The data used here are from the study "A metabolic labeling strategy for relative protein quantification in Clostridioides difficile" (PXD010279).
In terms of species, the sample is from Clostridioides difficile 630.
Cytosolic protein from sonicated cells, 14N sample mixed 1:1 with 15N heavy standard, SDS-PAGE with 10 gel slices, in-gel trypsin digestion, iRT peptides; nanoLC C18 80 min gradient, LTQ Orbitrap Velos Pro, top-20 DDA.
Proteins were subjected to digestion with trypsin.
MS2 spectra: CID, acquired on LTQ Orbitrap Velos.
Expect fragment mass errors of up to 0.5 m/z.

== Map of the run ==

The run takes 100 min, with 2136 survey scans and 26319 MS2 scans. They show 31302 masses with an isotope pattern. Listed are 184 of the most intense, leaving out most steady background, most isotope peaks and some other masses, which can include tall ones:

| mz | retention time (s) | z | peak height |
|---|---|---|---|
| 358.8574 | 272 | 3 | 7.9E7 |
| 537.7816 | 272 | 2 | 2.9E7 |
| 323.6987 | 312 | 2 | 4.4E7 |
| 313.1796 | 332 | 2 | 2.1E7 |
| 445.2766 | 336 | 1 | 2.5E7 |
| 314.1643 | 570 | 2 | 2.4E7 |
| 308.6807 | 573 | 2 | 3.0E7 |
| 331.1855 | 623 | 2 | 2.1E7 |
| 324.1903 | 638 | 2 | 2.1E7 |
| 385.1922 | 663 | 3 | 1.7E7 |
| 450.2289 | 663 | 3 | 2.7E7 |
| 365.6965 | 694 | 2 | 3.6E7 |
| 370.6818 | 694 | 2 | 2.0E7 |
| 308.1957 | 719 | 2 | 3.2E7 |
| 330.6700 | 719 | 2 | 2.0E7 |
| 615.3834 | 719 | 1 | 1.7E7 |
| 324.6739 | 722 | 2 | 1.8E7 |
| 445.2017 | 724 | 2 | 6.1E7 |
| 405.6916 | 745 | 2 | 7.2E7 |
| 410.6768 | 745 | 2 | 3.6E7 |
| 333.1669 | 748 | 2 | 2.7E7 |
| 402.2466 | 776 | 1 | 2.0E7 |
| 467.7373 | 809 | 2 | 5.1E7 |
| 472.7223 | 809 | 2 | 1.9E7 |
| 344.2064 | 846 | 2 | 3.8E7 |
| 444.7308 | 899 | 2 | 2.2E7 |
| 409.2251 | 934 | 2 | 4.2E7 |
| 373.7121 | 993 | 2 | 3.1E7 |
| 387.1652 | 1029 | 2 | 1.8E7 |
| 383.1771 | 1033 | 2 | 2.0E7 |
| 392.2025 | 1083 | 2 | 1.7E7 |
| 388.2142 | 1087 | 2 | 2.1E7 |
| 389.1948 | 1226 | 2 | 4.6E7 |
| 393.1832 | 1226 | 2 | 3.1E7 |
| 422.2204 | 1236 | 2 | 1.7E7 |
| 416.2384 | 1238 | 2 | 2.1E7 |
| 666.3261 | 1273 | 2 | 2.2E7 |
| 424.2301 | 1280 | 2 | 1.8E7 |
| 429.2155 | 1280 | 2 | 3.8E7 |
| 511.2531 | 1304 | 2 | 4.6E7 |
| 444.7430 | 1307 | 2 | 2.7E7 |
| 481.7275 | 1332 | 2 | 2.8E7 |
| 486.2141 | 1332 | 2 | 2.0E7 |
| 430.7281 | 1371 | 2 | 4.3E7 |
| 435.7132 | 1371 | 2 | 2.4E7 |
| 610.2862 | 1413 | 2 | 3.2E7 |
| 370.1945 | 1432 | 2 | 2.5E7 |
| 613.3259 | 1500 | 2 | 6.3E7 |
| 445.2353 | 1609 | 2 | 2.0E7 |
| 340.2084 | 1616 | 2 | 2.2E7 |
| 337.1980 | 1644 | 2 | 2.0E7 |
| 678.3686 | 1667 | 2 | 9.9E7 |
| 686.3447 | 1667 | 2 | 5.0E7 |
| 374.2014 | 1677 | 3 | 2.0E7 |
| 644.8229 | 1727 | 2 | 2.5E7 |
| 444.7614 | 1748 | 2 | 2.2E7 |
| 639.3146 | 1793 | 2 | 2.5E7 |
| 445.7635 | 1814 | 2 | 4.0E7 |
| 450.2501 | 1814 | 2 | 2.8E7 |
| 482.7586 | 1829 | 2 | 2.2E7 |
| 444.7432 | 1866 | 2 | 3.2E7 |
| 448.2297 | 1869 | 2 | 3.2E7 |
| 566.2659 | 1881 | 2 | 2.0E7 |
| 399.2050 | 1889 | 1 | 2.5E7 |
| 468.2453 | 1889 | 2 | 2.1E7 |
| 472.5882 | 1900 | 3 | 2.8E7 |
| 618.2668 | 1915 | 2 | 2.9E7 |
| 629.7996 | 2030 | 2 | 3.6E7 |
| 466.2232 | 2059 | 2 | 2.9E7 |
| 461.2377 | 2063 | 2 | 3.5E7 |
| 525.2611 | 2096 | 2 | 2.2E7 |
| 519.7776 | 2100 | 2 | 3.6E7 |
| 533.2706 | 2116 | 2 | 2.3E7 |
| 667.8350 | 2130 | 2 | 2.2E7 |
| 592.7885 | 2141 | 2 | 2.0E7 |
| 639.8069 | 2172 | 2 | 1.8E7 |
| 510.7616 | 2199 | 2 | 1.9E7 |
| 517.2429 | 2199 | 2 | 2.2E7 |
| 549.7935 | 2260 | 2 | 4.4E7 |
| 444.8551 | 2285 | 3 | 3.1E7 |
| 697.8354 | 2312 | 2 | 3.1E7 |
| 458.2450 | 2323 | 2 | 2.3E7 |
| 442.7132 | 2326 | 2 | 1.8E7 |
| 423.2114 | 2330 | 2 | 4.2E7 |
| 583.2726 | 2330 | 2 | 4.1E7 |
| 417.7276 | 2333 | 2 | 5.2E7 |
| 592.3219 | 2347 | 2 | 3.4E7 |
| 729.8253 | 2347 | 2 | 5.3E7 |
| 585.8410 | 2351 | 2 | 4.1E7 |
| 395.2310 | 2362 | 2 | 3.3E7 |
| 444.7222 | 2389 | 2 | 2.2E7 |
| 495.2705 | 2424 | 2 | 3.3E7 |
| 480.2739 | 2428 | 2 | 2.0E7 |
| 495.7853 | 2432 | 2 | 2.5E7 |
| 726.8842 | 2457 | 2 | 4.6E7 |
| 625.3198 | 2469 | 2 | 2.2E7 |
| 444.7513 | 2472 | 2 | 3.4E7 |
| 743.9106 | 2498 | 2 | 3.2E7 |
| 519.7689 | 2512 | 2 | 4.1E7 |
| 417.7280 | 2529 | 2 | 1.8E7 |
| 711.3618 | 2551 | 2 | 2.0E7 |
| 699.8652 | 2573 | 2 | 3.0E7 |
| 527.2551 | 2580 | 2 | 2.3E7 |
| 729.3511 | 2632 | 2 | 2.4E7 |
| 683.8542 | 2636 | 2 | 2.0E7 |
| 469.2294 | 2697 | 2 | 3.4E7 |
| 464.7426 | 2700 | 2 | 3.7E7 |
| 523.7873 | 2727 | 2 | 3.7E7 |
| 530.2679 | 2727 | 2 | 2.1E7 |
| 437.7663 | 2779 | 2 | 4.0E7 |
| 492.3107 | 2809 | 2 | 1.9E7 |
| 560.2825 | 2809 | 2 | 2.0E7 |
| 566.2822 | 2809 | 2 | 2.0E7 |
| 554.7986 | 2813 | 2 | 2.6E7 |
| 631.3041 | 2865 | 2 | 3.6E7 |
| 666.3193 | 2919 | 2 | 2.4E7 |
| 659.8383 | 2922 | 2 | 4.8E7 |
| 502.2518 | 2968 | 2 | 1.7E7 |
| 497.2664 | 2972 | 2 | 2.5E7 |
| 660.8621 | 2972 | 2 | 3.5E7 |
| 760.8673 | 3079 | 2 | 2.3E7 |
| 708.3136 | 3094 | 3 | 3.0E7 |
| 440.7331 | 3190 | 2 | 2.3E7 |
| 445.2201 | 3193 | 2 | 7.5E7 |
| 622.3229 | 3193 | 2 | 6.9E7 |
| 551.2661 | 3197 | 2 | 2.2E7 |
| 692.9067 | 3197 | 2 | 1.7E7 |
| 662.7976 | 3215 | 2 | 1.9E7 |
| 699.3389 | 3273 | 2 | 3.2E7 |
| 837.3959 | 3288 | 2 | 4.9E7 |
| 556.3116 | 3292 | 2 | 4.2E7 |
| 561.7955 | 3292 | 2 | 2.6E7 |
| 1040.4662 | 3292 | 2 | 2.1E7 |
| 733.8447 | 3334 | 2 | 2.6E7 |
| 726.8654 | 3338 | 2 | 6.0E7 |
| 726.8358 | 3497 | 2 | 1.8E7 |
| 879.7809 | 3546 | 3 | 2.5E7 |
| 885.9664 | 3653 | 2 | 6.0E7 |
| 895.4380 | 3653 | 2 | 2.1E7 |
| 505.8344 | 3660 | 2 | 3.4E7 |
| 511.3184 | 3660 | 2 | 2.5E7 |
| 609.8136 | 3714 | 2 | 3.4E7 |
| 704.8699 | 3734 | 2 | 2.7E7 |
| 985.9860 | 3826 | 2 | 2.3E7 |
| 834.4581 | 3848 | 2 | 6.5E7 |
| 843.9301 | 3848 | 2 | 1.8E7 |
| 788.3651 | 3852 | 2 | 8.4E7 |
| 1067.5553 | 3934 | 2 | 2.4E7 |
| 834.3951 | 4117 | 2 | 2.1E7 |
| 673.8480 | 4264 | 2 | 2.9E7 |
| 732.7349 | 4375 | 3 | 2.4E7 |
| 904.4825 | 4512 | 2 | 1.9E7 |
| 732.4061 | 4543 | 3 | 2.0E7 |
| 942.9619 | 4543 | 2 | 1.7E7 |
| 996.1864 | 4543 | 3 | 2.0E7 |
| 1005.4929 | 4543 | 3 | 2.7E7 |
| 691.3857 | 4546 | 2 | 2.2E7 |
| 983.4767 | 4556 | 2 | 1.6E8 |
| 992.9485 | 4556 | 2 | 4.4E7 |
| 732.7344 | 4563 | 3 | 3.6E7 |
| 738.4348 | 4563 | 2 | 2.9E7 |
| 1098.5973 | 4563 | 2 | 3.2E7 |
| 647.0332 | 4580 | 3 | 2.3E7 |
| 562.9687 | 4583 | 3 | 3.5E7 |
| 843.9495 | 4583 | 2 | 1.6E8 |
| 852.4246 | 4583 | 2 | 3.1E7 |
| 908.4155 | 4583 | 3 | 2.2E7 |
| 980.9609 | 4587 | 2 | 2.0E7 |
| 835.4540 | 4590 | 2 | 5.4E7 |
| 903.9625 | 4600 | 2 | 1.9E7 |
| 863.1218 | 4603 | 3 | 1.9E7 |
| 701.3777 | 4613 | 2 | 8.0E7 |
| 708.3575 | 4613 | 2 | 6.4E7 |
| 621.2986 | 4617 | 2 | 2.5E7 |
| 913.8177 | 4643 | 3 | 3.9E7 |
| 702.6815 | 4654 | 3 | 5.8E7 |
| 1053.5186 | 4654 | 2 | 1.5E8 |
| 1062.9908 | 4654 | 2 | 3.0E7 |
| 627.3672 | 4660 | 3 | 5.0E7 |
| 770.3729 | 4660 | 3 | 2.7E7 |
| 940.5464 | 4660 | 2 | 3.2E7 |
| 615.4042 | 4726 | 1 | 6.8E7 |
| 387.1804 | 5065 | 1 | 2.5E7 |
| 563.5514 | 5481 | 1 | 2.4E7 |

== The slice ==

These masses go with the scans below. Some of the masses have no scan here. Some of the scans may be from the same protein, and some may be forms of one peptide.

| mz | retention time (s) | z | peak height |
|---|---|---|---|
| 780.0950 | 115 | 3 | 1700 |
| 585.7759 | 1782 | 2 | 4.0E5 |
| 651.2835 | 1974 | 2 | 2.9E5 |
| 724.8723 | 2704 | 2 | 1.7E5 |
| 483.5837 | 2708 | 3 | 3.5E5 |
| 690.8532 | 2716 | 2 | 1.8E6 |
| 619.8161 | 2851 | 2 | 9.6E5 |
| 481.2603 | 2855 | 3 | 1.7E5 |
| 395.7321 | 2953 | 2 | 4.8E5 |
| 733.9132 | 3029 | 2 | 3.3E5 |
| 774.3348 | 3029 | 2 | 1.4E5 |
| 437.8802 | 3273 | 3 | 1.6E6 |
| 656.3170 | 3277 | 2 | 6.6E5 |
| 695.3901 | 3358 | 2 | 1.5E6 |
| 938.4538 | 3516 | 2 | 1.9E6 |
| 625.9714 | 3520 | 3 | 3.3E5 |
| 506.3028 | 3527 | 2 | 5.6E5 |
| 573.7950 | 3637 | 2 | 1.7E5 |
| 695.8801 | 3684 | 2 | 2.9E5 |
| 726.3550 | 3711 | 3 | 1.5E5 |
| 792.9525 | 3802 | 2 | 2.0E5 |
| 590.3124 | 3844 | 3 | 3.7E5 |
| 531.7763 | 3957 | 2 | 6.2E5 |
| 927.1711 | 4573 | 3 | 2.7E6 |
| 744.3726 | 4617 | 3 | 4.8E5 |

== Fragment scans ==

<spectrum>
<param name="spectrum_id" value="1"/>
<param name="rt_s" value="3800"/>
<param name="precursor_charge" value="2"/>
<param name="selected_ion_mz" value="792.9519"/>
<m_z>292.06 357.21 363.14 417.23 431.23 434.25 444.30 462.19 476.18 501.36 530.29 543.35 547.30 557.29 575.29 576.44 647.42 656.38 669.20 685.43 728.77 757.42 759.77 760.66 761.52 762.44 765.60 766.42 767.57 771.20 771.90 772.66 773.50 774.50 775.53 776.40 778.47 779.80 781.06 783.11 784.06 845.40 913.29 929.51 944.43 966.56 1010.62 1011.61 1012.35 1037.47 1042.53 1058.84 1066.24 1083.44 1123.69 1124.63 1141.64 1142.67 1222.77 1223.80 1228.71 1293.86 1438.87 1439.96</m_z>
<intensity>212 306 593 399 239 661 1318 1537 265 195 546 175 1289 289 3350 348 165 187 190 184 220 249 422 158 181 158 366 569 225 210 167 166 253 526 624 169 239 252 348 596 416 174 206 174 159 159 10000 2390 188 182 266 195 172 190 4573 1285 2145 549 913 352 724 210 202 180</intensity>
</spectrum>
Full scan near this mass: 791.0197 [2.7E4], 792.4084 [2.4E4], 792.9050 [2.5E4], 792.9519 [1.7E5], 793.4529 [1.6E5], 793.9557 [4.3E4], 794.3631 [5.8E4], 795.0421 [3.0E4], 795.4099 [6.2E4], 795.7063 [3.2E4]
Matched peaks: b3 292.06 | y3 357.21 | b4 363.14 | a5 434.25 | y4 444.30 | b5 462.19 | y5 543.35 | a6 547.30 | b6-H2O 557.29 | b6 575.29 | b6 M+1 576.44 | y14(2+) 757.42 | y7-H2O 766.42 | a8 773.50 | b9 929.51 | y9 1010.62 | y9 M+1 1011.61 | b10 1042.53 | y10 1123.69 | b11 1141.64 | b11 M+1 1142.67 | y11 1222.77 | y11 M+1 1223.80 | b12 1228.71 | y12 1293.86
Rank 1: AGYAVLPEQLVSPIK [99%]
Source protein: Pyridoxal phosphate-dependent transferase (CD630_25020, Q182I8)

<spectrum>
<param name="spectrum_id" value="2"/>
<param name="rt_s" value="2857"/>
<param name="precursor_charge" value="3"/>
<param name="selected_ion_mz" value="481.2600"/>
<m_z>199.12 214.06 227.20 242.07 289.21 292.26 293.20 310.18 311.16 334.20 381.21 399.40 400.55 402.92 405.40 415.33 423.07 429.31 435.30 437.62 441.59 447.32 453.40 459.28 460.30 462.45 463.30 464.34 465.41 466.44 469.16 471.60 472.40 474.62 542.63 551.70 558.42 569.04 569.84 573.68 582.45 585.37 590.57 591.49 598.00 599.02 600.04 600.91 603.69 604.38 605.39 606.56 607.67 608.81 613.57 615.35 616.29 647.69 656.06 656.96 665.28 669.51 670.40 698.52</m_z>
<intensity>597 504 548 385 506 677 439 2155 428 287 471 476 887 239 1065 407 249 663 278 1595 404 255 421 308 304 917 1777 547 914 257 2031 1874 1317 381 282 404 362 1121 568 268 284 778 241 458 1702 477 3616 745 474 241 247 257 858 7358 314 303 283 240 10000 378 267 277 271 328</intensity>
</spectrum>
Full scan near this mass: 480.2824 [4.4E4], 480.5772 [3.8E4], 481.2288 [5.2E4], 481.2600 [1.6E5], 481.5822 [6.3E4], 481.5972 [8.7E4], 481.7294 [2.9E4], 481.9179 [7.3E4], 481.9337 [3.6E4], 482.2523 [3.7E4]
Matched peaks: y10(3+) or y7-H2O(2+) 405.40 | y11(3+) 437.62 | y5 585.37 | y10(2+) 607.67 | b5 615.35 | y11(2+) 656.06 | y6 698.52
Rank 1: MPEEKELPEVIK [90%]
Source protein: Pyridoxal phosphate-dependent transferase (CD630_25020, Q182I8)

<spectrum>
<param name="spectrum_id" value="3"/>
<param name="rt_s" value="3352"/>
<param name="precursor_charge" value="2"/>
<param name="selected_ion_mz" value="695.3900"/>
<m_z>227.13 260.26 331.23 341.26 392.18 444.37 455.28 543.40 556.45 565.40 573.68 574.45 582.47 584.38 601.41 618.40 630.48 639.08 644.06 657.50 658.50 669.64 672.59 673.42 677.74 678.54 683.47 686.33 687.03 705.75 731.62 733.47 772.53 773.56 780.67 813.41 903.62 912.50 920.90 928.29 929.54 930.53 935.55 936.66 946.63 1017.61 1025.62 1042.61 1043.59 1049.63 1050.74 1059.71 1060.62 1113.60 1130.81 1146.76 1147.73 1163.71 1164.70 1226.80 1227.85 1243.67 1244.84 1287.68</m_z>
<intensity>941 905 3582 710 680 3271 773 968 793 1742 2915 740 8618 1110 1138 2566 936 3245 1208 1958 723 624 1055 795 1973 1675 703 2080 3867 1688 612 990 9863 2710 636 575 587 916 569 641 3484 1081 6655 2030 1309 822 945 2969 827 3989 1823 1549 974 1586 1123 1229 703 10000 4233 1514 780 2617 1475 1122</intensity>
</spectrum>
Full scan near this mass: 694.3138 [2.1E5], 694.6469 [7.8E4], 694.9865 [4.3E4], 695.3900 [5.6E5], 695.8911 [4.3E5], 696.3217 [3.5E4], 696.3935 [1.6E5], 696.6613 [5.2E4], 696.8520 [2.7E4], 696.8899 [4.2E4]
Matched peaks: b2 227.13 | y2 260.26 | y3 331.23 | b3 341.26 | y4 444.37 | b4 455.28 | y5 543.40 | y10(2+) 582.47 | b5-NH3 601.41 | b5 618.40 | y11(2+) 639.08 | y6 657.50 | y6 M+1 658.50 | precursor-H2O(2+) 686.33 | b6 733.47 | y7 772.53 | y7 M+1 773.56 | b8-NH3 929.54 | b8-NH3 M+1 930.53 | y8 935.55 | y8 M+1 936.66 | b8 946.63 | b9-NH3 1042.61 | b9-NH3 M+1 1043.59 | y9 1049.63 | y9 M+1 1050.74 | b9 1059.71 | b9 M+1 1060.62 | b10-NH3 1113.60 | y10 1163.71 | y10 M+1 1164.70 | b11-NH3 1226.80 | b11-NH3 M+1 1227.85 | b11 1243.67 | b11 M+1 1244.84
Rank 1: LLNNYDNVIALK [99%]
Source protein: Pyridoxal phosphate-dependent transferase (CD630_25020, Q182I8)

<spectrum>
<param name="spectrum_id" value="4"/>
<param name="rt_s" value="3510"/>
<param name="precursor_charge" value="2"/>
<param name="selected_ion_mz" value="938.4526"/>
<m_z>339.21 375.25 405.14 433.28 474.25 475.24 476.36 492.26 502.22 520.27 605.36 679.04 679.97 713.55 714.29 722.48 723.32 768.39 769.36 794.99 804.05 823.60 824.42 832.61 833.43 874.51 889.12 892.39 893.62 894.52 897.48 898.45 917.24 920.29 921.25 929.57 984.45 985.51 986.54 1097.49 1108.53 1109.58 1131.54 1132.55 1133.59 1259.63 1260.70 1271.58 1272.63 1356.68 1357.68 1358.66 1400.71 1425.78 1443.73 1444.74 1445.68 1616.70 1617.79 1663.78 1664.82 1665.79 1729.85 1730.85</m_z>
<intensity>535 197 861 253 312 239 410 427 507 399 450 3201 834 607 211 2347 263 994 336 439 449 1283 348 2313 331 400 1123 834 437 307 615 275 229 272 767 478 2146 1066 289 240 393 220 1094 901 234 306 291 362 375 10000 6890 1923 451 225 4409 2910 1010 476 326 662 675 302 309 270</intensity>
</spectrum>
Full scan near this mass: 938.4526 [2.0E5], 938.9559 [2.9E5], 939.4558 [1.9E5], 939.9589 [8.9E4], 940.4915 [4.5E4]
Matched peaks: y3 375.25 | a4 405.14 | b4 433.28 | y4 476.36 | a5 492.26 | b5-H2O 502.22 | b5 520.27 | y5 605.36 | y11(2+) 679.04 | y12(2+) 722.48 | y6 768.39 | y6 M+1 769.36 | y13(2+) 804.05 | y14-H2O(2+) 823.60 | y14(2+) 832.61 | b8-H2O 874.51 | y15(2+) 889.12 | b8 892.39 | y7 897.48 | y7 M+1 898.45 | precursor-H2O(2+) 929.57 | y8 984.45 | y8 M+1 985.51 | b10 1108.53 | b10 M+1 1109.58 | y9 1131.54 | y9 M+1 1132.55 | y10 1259.63 | y10 M+1 1260.70 | b11 1271.58 | y11 1356.68 | y11 M+1 1357.68 | b12 1400.71 | y12-H2O 1425.78 | y12 1443.73 | y12 M+1 1444.74 | b14 1616.70 | b14 M+1 1617.79 | y14 1663.78 | y14 M+1 1664.82 | b15 1729.85 | b15 M+1 1730.85
Rank 1: VLGYSPQFSEYETDIK [99%]
Source protein: Pyridoxal phosphate-dependent transferase (CD630_25020, Q182I8)

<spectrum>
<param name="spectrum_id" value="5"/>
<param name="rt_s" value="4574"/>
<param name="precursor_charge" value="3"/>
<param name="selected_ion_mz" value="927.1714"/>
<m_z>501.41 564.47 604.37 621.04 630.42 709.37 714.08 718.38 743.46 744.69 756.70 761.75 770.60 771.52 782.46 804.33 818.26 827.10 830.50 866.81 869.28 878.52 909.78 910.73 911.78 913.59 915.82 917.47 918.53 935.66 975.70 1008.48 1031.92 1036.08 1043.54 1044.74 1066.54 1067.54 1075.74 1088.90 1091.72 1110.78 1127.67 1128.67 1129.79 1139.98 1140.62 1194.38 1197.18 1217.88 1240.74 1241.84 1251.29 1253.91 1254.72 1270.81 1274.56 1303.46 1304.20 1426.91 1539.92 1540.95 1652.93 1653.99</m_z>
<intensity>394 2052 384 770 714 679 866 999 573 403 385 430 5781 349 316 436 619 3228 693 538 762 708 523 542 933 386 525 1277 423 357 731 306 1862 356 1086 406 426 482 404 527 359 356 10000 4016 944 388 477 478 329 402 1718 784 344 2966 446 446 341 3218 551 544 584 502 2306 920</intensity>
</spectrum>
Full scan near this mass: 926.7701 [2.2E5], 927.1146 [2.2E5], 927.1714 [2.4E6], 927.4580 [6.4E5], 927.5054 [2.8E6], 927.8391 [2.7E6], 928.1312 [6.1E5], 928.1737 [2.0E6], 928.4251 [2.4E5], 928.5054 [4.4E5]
Matched peaks: y4 501.41 | y10(2+) 564.47 | b5 604.37 | y11(2+) 621.04 | y5 630.42 | b13(2+) 714.08 | b6 718.38 | y6 743.46 | b14(2+) 770.60 | b15(2+) 827.10 | y7 830.50 | y8 917.47 | y8 M+1 918.53 | b18(2+) 975.70 | y19(2+) 1031.92 | b9 1043.54 | b9 M+1 1044.74 | b20(2+) 1075.74 | y10 1127.67 | y10 M+1 1128.67 | b10 1140.62 | b22(2+) 1197.18 | y11 1240.74 | y11 M+1 1241.84 | b23(2+) 1253.91 | b24(2+) 1303.46 | b14 1539.92 | b14 M+1 1540.95 | b15 1652.93 | b15 M+1 1653.99
Rank 1: VIYIDNPNNPTGQIIPLSSIENIVR [99%]
Source protein: Pyridoxal phosphate-dependent transferase (CD630_25020, Q182I8)

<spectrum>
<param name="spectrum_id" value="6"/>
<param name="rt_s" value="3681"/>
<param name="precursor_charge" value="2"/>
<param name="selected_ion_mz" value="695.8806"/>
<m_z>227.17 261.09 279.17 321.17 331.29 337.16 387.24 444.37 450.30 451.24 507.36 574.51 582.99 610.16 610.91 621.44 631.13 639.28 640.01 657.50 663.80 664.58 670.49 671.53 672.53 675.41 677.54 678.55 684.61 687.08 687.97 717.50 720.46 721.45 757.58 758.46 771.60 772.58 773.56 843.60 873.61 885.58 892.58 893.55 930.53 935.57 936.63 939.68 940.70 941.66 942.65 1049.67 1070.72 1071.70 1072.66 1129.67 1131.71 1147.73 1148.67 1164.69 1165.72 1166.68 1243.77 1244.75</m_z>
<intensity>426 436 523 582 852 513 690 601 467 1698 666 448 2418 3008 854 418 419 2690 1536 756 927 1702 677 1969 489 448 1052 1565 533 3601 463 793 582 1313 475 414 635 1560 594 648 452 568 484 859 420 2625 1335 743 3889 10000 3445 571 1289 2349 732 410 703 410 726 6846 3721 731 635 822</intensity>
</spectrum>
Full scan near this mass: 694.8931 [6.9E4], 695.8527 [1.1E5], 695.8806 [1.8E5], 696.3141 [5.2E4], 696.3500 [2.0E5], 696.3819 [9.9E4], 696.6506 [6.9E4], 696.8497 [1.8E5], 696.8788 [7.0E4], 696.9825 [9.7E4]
Relative to scan 3, the neutral mass is about 0.98 Da heavier. Shared peaks include that scan's b2, y3, y4, y6, y7, y8 and y9.
Matched peaks: b2 227.17 | y3 331.29 | y4 444.37 | y10(2+) 582.99 | y6 657.50 | precursor-H2O(2+) 687.08 | b6-NH3 717.50 | y7 772.58 | y7 M+1 773.56 | b8-NH3 930.53 | y8 935.57 | y8 M+1 936.63 | y9 1049.67 | b10 1131.71 | y10-NH3 1147.73 | y10 1164.69 | y10 M+1 1165.72 | b11 1244.75
Rank 1: LLN(+0.98)NYDNVIALK [80%] / LLNN(+0.98)YDNVIALK [15%]
The doubt is over which residue is modified.
Source protein: Pyridoxal phosphate-dependent transferase (CD630_25020, Q182I8)

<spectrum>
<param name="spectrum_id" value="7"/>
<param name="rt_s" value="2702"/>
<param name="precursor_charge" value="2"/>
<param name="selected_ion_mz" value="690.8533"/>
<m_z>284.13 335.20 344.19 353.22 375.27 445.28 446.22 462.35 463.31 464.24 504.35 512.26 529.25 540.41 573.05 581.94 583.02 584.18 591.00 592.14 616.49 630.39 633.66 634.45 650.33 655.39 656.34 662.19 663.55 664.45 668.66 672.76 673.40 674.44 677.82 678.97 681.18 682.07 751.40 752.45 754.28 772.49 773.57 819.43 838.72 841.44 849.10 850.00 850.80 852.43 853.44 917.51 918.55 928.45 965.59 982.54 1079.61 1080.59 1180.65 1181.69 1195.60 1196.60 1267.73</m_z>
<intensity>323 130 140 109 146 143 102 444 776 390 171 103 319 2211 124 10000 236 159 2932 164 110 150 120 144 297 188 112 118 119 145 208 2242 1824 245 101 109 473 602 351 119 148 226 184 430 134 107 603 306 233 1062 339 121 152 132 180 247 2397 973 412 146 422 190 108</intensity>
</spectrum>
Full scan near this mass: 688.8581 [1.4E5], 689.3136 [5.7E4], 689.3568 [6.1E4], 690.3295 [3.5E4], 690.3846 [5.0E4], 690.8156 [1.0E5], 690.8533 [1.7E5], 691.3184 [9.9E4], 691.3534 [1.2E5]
Matched peaks: b3-H2O 284.13 | y9(2+) 540.41 | y10-H2O(2+) 581.94 | y10(2+) 591.00 | b6-H2O or y6-NH3 673.40 | precursor-H2O(2+) 682.07 | b7-H2O 772.49 | y7 819.43 | y8 982.54 | y9 1079.61 | y9 M+1 1080.59 | y10 1180.65 | y10 M+1 1181.69
Rank 1: ISTPYEVSEISR [99%]
Source protein: Pyridoxal phosphate-dependent transferase (CD630_25020, Q182I8)

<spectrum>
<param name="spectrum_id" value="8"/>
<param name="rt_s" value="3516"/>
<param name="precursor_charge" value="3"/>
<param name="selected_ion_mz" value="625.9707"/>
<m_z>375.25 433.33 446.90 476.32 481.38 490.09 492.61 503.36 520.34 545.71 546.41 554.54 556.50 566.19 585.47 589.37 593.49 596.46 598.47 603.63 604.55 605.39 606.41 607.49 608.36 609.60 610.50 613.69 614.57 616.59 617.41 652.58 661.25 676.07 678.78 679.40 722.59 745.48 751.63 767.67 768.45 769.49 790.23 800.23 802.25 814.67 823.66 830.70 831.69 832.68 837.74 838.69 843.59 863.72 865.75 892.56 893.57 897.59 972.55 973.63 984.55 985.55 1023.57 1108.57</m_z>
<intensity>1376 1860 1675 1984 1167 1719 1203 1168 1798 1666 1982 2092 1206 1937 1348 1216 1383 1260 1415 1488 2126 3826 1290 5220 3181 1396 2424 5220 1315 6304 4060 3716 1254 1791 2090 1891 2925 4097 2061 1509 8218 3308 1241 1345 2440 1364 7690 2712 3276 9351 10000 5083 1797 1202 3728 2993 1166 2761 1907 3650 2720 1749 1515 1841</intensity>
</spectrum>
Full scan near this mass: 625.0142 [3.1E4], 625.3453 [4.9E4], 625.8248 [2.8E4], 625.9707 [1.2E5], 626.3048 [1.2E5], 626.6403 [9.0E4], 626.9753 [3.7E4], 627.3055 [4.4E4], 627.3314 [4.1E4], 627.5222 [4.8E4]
Same neutral mass as scan 4, at another charge and at about the same time. Shared peaks include that scan's y3, y4, y5, y6, y7, y8, y12(2+) and y14(2+).
Matched peaks: y3 375.25 | b4 433.33 | b8(2+) 446.90 | y4 476.32 | b5 520.34 | a6 589.37 | y5 605.39 | y5 M+1 606.41 | y12(2+) 722.59 | b7 745.48 | b13(2+) 751.63 | y6 768.45 | y6 M+1 769.49 | y14(2+) 832.68 | b15(2+) 865.75 | b8 892.56 | b8 M+1 893.57 | y7 897.59 | y8 984.55 | y8 M+1 985.55 | b10 1108.57
Rank 1: VLGYSPQFSEYETDIK [99%]
Source protein: Pyridoxal phosphate-dependent transferase (CD630_25020, Q182I8)

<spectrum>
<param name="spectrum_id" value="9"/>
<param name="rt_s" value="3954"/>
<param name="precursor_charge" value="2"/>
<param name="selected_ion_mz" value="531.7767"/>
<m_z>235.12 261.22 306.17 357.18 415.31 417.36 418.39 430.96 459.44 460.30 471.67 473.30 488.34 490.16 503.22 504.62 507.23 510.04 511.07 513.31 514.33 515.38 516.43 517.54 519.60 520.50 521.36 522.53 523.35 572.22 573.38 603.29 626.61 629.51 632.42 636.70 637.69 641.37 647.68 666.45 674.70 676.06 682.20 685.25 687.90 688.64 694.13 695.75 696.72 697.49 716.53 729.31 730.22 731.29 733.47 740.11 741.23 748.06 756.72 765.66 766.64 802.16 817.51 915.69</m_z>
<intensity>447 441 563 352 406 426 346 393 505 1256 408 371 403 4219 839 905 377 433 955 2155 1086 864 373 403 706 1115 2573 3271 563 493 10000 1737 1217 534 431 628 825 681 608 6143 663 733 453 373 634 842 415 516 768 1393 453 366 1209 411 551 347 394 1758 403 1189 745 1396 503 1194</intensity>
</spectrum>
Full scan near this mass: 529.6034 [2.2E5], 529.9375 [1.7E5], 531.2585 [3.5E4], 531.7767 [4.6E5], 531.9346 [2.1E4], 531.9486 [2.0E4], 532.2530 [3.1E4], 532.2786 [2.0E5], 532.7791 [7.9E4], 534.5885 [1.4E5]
Matched peaks: y2 261.22 | y3-H2O 357.18 | b4 460.30 | y4-NH3 473.30 | y4 490.16 | precursor-H2O(2+) 522.53 | b5 573.38 | y5 603.29 | b6 688.64 | y6 716.53 | b8 915.69
Rank 1: AFQIIDNIE [99%]
Source protein: Pyridoxal phosphate-dependent transferase (CD630_25020, Q182I8)

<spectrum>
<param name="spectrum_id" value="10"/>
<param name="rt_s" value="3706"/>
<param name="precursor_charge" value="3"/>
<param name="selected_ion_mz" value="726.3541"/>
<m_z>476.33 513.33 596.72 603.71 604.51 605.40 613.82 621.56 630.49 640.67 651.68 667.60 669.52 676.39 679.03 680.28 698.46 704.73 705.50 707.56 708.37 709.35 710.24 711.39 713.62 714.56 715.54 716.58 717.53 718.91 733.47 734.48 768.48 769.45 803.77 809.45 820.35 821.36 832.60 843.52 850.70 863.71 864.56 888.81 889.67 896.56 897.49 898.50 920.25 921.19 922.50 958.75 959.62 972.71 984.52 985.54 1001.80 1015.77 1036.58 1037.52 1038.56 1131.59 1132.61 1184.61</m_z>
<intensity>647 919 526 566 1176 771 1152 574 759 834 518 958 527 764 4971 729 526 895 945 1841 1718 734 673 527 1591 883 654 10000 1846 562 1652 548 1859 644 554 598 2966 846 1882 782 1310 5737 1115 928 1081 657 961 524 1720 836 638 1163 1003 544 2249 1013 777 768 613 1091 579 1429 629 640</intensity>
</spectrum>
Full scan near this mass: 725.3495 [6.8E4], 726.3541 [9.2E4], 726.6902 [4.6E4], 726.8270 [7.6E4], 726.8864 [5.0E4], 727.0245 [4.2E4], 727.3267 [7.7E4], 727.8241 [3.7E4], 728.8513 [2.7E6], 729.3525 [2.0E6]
Matched peaks: y4 476.33 | b5 513.33 | y10(2+) 630.49 | b12(2+) 640.67 | y11(2+) 679.03 | b7 733.47 | b7 M+1 734.48 | y6 768.48 | y6 M+1 769.45 | b8 820.35 | b8 M+1 821.36 | y14(2+) 832.60 | y7 897.49 | y7 M+1 898.50 | y8 984.52 | y8 M+1 985.54 | b18(2+) 1015.77 | y9 1131.59 | y9 M+1 1132.61
Rank 1: GDKVLGYSPQFSEYETDIK as its M+1 isotope [99%]
Source protein: Pyridoxal phosphate-dependent transferase (CD630_25020, Q182I8)

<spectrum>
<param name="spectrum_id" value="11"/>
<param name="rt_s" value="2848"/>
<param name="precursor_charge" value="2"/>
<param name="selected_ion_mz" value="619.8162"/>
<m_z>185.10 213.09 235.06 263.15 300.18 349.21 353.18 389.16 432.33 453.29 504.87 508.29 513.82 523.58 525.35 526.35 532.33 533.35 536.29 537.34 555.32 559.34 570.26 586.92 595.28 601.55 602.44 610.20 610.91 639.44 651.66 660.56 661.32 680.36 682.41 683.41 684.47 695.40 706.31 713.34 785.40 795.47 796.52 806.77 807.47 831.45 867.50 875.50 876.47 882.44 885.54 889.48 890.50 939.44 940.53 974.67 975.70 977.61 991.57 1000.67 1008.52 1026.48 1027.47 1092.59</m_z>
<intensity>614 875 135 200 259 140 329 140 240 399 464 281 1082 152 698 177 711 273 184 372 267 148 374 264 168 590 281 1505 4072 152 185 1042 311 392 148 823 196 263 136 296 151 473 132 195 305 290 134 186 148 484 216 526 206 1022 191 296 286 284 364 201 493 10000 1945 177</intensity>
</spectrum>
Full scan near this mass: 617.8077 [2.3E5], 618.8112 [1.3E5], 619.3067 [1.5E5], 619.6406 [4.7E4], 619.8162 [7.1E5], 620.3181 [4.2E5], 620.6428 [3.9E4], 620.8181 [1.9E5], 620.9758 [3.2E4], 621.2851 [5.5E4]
Matched peaks: a2 185.10 | b2 213.09 | b3 300.18 | y4 432.33 | y10(2+) 513.82 | y11(2+) 570.26 | precursor-H2O(2+) 610.91 | y6 680.36 | b7 706.31 | y7 795.47 | y7 M+1 796.52 | b8 807.47 | y8 882.44 | y9 939.44 | y9 M+1 940.53 | b10 977.61 | y10-H2O 1008.52 | y10 1026.48 | y10 M+1 1027.47
Rank 1: VISGSDFTGLDK [99%]
Source protein: Pyridoxal phosphate-dependent transferase (CD630_25020, Q182I8)

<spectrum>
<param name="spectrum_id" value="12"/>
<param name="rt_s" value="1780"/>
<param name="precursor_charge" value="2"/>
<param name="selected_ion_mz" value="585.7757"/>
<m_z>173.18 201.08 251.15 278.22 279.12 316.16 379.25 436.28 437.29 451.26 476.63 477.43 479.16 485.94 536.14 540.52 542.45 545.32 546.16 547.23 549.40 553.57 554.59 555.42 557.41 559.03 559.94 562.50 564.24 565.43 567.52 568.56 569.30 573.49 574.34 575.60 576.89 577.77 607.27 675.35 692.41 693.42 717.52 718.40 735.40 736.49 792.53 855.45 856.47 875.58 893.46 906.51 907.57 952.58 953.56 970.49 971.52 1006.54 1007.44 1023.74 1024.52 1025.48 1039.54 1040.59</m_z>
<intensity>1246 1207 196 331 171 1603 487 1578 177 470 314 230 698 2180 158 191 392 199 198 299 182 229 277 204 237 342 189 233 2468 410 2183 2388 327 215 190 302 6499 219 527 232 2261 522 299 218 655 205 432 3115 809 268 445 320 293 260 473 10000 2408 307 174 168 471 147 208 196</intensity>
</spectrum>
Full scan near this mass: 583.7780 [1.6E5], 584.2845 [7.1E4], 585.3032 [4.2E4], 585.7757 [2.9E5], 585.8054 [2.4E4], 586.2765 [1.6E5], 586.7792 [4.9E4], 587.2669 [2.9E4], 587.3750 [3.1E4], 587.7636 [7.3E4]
Matched peaks: a2 173.18 | b2 201.08 | y2 278.22 | b3 316.16 | y3 379.25 | y4 436.28 | y4 M+1 437.29 | a4 451.26 | b4 479.16 | y8(2+) 485.94 | y9(2+) 542.45 | y5-NH3 547.23 | y5 564.24 | y5 M+1 565.43 | precursor-H2O(2+) 576.89 | b5 607.27 | y6-NH3 675.35 | y6 692.41 | y6 M+1 693.42 | b6 735.40 | b6 M+1 736.49 | b7 792.53 | y7 855.45 | y7 M+1 856.47 | b8-H2O 875.58 | b8 893.46 | y8 970.49 | y8 M+1 971.52 | b9-H2O 1006.54 | b9 1024.52 | b9 M+1 1025.48
Rank 1: SLDYQQGTMK [99%]
Source protein: Acetyltransferase (CD630_17310, Q186T8)

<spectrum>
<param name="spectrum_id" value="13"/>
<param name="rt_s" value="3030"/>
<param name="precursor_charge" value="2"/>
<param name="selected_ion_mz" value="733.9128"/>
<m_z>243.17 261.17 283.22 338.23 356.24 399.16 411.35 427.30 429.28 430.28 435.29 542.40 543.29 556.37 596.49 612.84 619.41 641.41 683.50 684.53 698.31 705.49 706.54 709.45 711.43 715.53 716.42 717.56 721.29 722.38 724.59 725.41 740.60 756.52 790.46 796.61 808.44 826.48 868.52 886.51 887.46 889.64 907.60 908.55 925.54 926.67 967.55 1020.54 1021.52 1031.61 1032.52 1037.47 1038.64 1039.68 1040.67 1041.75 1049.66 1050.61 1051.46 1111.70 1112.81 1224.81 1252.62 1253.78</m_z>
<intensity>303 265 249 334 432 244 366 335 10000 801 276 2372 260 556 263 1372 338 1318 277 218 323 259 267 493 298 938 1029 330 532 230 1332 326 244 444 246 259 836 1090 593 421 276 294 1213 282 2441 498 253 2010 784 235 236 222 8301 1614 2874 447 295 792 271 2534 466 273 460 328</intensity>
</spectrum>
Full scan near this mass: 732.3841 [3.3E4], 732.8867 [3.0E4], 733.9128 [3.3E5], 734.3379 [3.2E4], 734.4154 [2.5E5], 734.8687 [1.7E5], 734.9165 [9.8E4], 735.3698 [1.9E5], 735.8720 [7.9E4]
Matched peaks: y2 261.17 | b3-H2O 338.23 | b3 356.24 | y4-H2O 411.35 | b4 427.30 | y4 429.28 | y4 M+1 430.28 | y5 or b5 542.40 | y11(2+) 556.37 | y12(2+) 612.84 | y6 641.41 | b7-H2O 709.45 | y7 740.60 | b8-H2O 808.44 | b8 826.48 | y8 868.52 | b9-H2O or y9-H2O 907.60 | b9 or y9 925.54 | b10-H2O 1020.54 | b10 1038.64 | b10 M+1 1039.68 | y10 1040.67 | y10 M+1 1041.75 | y11 1111.70 | y11 M+1 1112.81 | y12 1224.81
Rank 1: ELIAN(+0.98)GQVVIPANK [35%] / ELIANGQ(+0.98)VVIPANK [20%] / anything else [45%]
The doubt is over which residue is modified.
Source protein: Phosphomethylpyrimidine synthase (thiC, Q186R0), if the peptide is right

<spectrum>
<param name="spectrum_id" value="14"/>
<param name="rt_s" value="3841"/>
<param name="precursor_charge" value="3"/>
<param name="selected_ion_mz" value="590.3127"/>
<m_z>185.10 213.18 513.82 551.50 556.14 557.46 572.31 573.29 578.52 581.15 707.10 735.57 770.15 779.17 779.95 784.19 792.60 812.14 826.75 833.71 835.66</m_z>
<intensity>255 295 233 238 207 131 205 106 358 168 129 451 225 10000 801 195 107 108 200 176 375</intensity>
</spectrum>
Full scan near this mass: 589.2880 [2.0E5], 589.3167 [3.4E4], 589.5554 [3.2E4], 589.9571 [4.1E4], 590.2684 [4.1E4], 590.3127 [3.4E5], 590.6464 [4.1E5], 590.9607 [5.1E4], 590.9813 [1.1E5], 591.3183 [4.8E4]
Relative to scan 11, the neutral mass is about 530.30 Da heavier. The peaks in common include scan 11's b2. Moved by the same mass, divided by the ion's charge: that scan's y10(2+) to 779.17 (y14(2+) here), y11(2+) to 835.66 (y15(2+) here).
Matched peaks: a2 185.10 | b2 213.18 | y13(2+) 735.57 | y14(2+) 779.17 | y15(2+) 835.66
Rank 1: VISGSDFTGLDKNFIR [90%]
Source protein: Pyridoxal phosphate-dependent transferase (CD630_25020, Q182I8)

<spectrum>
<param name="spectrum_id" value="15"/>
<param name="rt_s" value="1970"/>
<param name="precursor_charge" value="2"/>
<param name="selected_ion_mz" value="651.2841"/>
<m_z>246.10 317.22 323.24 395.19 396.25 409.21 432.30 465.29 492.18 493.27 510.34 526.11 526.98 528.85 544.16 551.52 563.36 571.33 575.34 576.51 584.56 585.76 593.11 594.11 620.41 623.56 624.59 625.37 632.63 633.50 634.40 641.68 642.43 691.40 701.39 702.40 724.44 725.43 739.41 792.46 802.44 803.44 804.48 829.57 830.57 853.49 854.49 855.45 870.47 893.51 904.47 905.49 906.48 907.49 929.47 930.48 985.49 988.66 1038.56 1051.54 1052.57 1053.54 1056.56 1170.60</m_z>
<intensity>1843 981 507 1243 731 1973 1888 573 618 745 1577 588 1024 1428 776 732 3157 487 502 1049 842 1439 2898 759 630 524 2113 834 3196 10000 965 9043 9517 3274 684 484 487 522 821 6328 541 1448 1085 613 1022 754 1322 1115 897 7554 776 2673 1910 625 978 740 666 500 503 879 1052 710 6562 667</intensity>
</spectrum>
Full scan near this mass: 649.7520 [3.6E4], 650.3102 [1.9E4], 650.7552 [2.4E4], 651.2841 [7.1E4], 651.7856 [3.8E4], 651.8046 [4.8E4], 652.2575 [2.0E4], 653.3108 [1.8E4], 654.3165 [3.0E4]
Matched peaks: b2 or y2 246.10 | y3 317.22 | b3 409.21 | y4 432.30 | b4-H2O 492.18 | b4-NH3 493.27 | b4 510.34 | y9(2+) 528.85 | y5 563.36 | y10(2+) 585.76 | precursor-H2O(2+) 642.43 | y6 691.40 | b6 739.41 | y7 792.46 | b7-NH3 853.49 | b7 870.47 | y8 893.51 | b8 985.49 | y9 1056.56 | y10 1170.60
Rank 1: MNYTTQMDAAR [99%]
Source protein: Phosphomethylpyrimidine synthase (thiC, Q186R0)

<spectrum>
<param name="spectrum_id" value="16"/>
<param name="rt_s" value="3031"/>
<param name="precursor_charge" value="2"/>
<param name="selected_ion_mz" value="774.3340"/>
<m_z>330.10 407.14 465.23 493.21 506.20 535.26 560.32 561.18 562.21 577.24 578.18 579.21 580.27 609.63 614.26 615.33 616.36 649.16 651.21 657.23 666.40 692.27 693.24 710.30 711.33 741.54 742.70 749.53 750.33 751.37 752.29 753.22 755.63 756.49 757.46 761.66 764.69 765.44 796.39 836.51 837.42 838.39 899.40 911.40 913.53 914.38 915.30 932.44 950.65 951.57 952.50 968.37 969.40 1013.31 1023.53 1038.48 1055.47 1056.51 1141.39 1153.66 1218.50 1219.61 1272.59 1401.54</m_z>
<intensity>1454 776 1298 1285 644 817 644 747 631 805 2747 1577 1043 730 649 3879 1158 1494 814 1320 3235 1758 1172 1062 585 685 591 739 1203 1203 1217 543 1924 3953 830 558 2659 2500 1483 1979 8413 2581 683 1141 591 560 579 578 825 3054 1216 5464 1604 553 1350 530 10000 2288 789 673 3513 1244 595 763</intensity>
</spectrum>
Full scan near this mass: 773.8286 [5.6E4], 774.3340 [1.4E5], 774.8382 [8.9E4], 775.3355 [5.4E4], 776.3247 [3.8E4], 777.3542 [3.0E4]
Matched peaks: b3 330.10 | y3 407.14 | a4 465.23 | b4 493.21 | y4 535.26 | b5 580.27 | y5 649.16 | y11-H2O(2+) 657.23 | y11(2+) 666.40 | b7 752.29 | b7 M+1 753.22 | precursor-H2O(2+) 765.44 | y6 796.39 | b8 899.40 | y7 911.40 | y8 968.37 | y8 M+1 969.40 | b9 1013.31 | y9-NH3 1038.48 | y9 1055.47 | y9 M+1 1056.51 | b10 1141.39 | y10 1218.50 | y10 M+1 1219.61 | b11 1272.59 | b12 1401.54
Rank 1: TDLYSGDFNQMEK [99%]
Source protein: Hydrolase beta-lactamase-like (CD630_27420, Q183H6)

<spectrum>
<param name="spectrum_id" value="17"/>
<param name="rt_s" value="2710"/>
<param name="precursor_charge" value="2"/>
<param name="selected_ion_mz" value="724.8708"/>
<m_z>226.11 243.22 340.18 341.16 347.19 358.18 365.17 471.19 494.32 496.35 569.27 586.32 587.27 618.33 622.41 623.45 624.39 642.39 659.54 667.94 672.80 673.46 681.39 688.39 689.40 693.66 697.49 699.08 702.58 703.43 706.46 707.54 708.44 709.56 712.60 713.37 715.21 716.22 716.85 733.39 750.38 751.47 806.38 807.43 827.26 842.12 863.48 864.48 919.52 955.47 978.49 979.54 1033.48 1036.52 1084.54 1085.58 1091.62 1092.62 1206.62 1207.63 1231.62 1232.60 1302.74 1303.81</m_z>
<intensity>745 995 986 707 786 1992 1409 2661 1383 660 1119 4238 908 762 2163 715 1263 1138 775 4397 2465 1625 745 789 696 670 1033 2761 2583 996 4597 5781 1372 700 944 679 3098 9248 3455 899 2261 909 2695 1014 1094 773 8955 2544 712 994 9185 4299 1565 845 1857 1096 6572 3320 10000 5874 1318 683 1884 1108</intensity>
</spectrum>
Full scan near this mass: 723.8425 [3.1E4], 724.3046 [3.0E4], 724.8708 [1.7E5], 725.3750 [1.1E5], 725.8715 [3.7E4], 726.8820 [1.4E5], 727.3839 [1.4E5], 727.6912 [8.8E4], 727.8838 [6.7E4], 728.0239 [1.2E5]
Matched peaks: b2-NH3 226.11 | b2 243.22 | b3-H2O 340.18 | y3-H2O 347.19 | b3 358.18 | y3 365.17 | b4 471.19 | y4 494.32 | b5-NH3 569.27 | b5 586.32 | b5 M+1 587.27 | y5 622.41 | y5 M+1 623.45 | y11(2+) 667.94 | b6-H2O 681.39 | precursor-H2O(2+) 716.22 | precursor-NH3(2+) 716.85 | y6-NH3 733.39 | y6 750.38 | y6 M+1 751.47 | y7 863.48 | y7 M+1 864.48 | b8 955.47 | y8 978.49 | y8 M+1 979.54 | b9 1084.54 | b9 M+1 1085.58 | y9 1091.62 | y9 M+1 1092.62 | y10 1206.62 | y10 M+1 1207.63 | b10 1231.62 | b10 M+1 1232.60 | b11 1302.74 | b11 M+1 1303.81
Rank 1: NKDIDLQQEFAK [99%]
Source protein: Pyridoxal phosphate-dependent transferase (CD630_25020, Q182I8)

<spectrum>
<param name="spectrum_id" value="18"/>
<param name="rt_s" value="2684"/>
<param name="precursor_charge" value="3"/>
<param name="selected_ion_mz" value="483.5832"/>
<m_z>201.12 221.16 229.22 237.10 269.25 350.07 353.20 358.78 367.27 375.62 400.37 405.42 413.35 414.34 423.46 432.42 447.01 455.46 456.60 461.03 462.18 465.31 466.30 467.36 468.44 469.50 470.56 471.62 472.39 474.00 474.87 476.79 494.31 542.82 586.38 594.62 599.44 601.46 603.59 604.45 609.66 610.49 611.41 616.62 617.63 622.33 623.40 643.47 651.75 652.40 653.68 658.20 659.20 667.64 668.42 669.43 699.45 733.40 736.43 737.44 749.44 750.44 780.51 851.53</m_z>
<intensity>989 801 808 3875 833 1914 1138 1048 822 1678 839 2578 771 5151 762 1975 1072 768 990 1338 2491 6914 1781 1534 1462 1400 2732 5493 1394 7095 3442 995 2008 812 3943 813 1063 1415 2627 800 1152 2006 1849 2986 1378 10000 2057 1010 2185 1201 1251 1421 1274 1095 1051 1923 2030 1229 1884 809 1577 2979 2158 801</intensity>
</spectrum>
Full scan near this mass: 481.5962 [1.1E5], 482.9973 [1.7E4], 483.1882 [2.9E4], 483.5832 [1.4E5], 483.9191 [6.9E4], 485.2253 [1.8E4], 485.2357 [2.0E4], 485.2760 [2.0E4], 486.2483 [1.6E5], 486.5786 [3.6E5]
Same neutral mass as scan 17, at another charge and at about the same time. Shared peaks include scan 17's b5, y4, y5 and y6.
Matched peaks: b7(2+) 414.34 | y7-H2O(2+) 423.46 | y7(2+) 432.42 | y4 494.31 | b9(2+) 542.82 | b5 586.38 | b10(2+) 616.62 | y5 622.33 | y5 M+1 623.40 | b6 699.45 | y6 750.44
Rank 1: NKDIDLQQEFAK [99%]
Source protein: Pyridoxal phosphate-dependent transferase (CD630_25020, Q182I8)

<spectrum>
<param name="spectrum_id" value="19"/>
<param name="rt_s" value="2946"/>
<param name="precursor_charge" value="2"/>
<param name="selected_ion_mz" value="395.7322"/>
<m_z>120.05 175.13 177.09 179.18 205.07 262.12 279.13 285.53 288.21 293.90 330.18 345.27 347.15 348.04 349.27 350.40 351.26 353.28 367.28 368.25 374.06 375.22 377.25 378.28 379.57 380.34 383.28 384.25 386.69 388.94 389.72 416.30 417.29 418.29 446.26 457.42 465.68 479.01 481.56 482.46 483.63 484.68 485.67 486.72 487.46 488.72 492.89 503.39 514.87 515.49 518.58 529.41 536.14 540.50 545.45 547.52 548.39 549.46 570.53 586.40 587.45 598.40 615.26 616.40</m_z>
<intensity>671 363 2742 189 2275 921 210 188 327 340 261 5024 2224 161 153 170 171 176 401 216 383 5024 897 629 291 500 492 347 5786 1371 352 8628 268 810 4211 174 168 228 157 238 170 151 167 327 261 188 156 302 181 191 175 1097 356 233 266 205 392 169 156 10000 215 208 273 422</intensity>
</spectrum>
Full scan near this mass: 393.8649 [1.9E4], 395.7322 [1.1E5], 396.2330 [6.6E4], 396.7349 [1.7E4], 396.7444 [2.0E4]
Matched peaks: immonium F 120.05 | y1 175.13 | a2 177.09 | b2 205.07 | b3 262.12 | y2 288.21 | y3 345.27 | a4 347.15 | y7(2+) 367.28 | b4 375.22 | precursor-H2O(2+) 386.69 | y4 416.30 | y4 M+1 417.29 | a5 418.29 | b5 446.26 | b6 503.39 | y5 529.41 | y6 586.40 | y6 M+1 587.45 | b7-H2O 598.40 | b7 616.40
Rank 1: GFGLAGLR [99%]
Source protein: Pyridoxal phosphate-dependent transferase (CD630_25020, Q182I8)

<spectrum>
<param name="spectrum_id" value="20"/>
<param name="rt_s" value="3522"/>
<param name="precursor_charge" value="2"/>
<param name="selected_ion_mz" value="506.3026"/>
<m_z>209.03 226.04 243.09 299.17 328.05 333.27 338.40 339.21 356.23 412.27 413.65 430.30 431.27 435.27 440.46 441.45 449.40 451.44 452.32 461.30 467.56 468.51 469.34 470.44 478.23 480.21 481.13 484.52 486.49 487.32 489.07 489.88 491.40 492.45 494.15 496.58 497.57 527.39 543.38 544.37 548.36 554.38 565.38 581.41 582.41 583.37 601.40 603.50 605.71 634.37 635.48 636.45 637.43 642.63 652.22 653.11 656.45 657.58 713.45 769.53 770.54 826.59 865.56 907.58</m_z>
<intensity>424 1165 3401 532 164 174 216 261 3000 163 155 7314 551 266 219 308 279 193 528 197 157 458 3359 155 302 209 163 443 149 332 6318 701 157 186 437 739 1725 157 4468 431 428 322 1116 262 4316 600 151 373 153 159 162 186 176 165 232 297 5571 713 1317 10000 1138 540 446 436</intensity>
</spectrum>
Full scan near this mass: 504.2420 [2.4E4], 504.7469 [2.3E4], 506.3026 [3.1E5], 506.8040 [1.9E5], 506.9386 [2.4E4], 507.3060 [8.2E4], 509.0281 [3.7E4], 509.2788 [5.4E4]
Matched peaks: b2-NH3 226.04 | b2 243.09 | y2 333.27 | b3-NH3 339.21 | b3 356.23 | y3 430.30 | y3 M+1 431.27 | y7(2+) 449.40 | b4-NH3 452.32 | b4 469.34 | b4 M+1 470.44 | precursor-H2O(2+) 497.57 | y4 543.38 | y4 M+1 544.37 | a5 554.38 | b5-NH3 565.38 | b5 582.41 | b5 M+1 583.37 | y5 656.45 | y5 M+1 657.58 | y6 769.53 | y6 M+1 770.54 | b7 865.56
Rank 1: NQLLIPWK [99%]
Source protein: Pyridoxal phosphate-dependent transferase (CD630_25020, Q182I8)

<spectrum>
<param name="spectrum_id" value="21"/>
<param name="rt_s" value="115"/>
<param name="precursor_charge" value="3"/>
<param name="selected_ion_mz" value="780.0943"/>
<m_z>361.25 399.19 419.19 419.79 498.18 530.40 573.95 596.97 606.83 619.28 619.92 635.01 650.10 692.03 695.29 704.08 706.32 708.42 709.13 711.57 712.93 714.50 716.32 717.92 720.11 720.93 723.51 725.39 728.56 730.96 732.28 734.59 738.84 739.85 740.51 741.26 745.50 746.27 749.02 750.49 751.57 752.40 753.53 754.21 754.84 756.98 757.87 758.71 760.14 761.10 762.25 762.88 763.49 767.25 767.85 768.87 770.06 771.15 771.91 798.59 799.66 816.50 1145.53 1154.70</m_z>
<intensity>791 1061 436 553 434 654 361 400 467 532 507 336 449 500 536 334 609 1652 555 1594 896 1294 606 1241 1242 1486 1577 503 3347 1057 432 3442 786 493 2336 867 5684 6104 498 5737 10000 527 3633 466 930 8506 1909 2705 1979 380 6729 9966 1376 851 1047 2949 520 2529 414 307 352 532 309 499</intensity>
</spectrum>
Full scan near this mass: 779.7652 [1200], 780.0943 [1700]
Matched peaks: nothing assigned
Rank 1: unidentified

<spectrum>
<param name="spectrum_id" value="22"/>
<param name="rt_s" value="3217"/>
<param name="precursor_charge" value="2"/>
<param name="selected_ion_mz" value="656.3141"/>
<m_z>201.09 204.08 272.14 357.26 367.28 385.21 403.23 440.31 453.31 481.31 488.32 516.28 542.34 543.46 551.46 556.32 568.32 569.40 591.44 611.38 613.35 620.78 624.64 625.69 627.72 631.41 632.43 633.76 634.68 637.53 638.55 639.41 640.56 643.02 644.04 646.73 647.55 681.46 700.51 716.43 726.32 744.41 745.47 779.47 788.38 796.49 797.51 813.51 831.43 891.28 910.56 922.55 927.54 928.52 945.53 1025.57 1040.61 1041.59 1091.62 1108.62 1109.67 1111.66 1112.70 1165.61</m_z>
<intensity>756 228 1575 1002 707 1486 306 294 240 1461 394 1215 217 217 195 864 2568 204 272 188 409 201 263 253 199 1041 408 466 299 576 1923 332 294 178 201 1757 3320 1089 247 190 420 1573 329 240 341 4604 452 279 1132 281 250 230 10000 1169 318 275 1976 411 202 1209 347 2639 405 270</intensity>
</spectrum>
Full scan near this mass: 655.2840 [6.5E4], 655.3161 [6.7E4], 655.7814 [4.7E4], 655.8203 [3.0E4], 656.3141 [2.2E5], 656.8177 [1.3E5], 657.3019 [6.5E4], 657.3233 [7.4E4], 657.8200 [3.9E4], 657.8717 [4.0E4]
Matched peaks: b2 201.09 | y2 204.08 | b3 272.14 | a4 357.26 | b4 385.21 | y4 481.31 | a5 488.32 | b5 516.28 | y10(2+) 556.32 | y5 568.32 | y5 M+1 569.40 | b6-H2O 613.35 | b6 631.41 | b6 M+1 632.43 | precursor-H2O(2+) 647.55 | y6 681.46 | a7 716.43 | b7 744.41 | b7 M+1 745.47 | y7-NH3 779.47 | y7 796.49 | y7 M+1 797.51 | b8-H2O 813.51 | b8 831.43 | y8-NH3 910.56 | y8 927.54 | b9 945.53 | y9 1040.61 | y9 M+1 1041.59 | b10-NH3 1091.62 | b10 1108.62 | b10 M+1 1109.67 | y10 1111.66 | y10 M+1 1112.70 | b11 1165.61
Rank 1: AEAIMDLSNYGK [99%]
Source protein: Phosphomethylpyrimidine synthase (thiC, Q186R0)

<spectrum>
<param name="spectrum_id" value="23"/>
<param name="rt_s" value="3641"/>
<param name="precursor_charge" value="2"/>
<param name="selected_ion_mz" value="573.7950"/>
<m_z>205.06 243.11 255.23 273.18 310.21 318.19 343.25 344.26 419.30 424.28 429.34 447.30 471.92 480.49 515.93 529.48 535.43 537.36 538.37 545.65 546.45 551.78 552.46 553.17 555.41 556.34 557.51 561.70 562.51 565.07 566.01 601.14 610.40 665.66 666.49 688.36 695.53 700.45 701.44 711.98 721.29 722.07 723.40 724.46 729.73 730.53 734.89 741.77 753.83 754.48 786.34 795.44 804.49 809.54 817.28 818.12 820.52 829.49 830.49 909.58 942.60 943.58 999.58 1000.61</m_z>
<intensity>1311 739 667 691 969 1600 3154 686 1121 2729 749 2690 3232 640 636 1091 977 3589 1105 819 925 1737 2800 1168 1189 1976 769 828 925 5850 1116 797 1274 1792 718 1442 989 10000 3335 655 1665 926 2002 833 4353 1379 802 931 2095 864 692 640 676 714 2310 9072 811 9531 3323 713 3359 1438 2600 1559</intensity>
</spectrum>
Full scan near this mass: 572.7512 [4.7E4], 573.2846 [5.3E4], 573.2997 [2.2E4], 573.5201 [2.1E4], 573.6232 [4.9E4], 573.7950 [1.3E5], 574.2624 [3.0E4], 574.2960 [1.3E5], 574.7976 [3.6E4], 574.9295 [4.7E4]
Matched peaks: b2 205.06 | y2 310.21 | b3 318.19 | a4 419.30 | y3 424.28 | b4-H2O 429.34 | b4 447.30 | y7(2+) 471.92 | y4 537.36 | y4 M+1 538.37 | precursor-H2O(2+) 565.07 | b5 610.40 | y5 700.45 | y5 M+1 701.44 | b6 723.40 | b6 M+1 724.46 | a7 809.54 | b7-NH3 820.52 | y6 829.49 | y6 M+1 830.49 | y7 942.60 | y7 M+1 943.58 | y8 999.58
Rank 1: FGLEYLNYK [99%]
Source protein: Acetyltransferase (CD630_17310, Q186T8)

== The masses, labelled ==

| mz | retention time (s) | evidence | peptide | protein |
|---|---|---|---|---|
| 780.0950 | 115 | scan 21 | unknown | - |
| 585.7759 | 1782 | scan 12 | SLDYQQGTMK | Acetyltransferase (Q186T8) |
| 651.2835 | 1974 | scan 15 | MNYTTQMDAAR | thiC |
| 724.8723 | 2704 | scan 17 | NKDIDLQQEFAK | Pyridoxal phosphate-dependent transferase (Q182I8) |
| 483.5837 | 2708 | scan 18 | NKDIDLQQEFAK | Pyridoxal phosphate-dependent transferase (Q182I8) |
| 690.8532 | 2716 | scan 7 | ISTPYEVSEISR | Pyridoxal phosphate-dependent transferase (Q182I8) |
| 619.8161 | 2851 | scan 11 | VISGSDFTGLDK | Pyridoxal phosphate-dependent transferase (Q182I8) |
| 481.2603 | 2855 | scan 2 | MPEEKELPEVIK | Pyridoxal phosphate-dependent transferase (Q182I8) |
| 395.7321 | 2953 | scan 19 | GFGLAGLR | Pyridoxal phosphate-dependent transferase (Q182I8) |
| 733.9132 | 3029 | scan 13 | ELIAN(+0.98)GQVVIPANK (only a guess) | thiC, if the peptide is right |
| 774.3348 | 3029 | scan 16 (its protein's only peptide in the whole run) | TDLYSGDFNQMEK | Hydrolase beta-lactamase-like (Q183H6) (rests on one peptide) |
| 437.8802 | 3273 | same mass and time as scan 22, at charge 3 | AEAIMDLSNYGK | thiC |
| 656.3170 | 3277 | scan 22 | AEAIMDLSNYGK | thiC |
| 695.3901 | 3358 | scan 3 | LLNNYDNVIALK | Pyridoxal phosphate-dependent transferase (Q182I8) |
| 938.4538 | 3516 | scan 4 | VLGYSPQFSEYETDIK | Pyridoxal phosphate-dependent transferase (Q182I8) |
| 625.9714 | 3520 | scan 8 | VLGYSPQFSEYETDIK | Pyridoxal phosphate-dependent transferase (Q182I8) |
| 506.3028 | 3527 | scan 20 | NQLLIPWK | Pyridoxal phosphate-dependent transferase (Q182I8) |
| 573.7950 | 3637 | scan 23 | FGLEYLNYK | Acetyltransferase (Q186T8) |
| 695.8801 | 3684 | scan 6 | LLN(+0.98)NYDNVIALK (site uncertain) | Pyridoxal phosphate-dependent transferase (Q182I8) |
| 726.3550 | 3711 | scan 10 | GDKVLGYSPQFSEYETDIK as its M+1 isotope | Pyridoxal phosphate-dependent transferase (Q182I8) |
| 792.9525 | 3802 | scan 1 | AGYAVLPEQLVSPIK | Pyridoxal phosphate-dependent transferase (Q182I8) |
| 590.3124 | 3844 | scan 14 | VISGSDFTGLDKNFIR | Pyridoxal phosphate-dependent transferase (Q182I8) |
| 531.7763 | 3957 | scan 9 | AFQIIDNIE | Pyridoxal phosphate-dependent transferase (Q182I8) |
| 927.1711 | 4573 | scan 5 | VIYIDNPNNPTGQIIPLSSIENIVR | Pyridoxal phosphate-dependent transferase (Q182I8) |
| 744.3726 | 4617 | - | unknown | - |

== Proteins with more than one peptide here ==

- Scans 1, 2, 3, 4, 5, 6, 7, 8, 9, 10, 11, 14, 17, 18, 19 and 20: 13 peptides of Pyridoxal phosphate-dependent transferase (CD630_25020, Q182I8). These scans cover residues 106-124, 158-182, 210-221, 226-248, 250-261, 286-293, 313-324, 329-344 and 347-367 of its 367 residues.
- Scans 12 and 23: 2 peptides of Acetyltransferase (CD630_17310, Q186T8). These scans cover residues 254-262 and 279-288 of its 383 residues.
- Scans 15 and 22: 2 peptides of Phosphomethylpyrimidine synthase (thiC, Q186R0). These scans cover residues 1-11 and 94-105 of its 433 residues. Scan 13 may belong here too.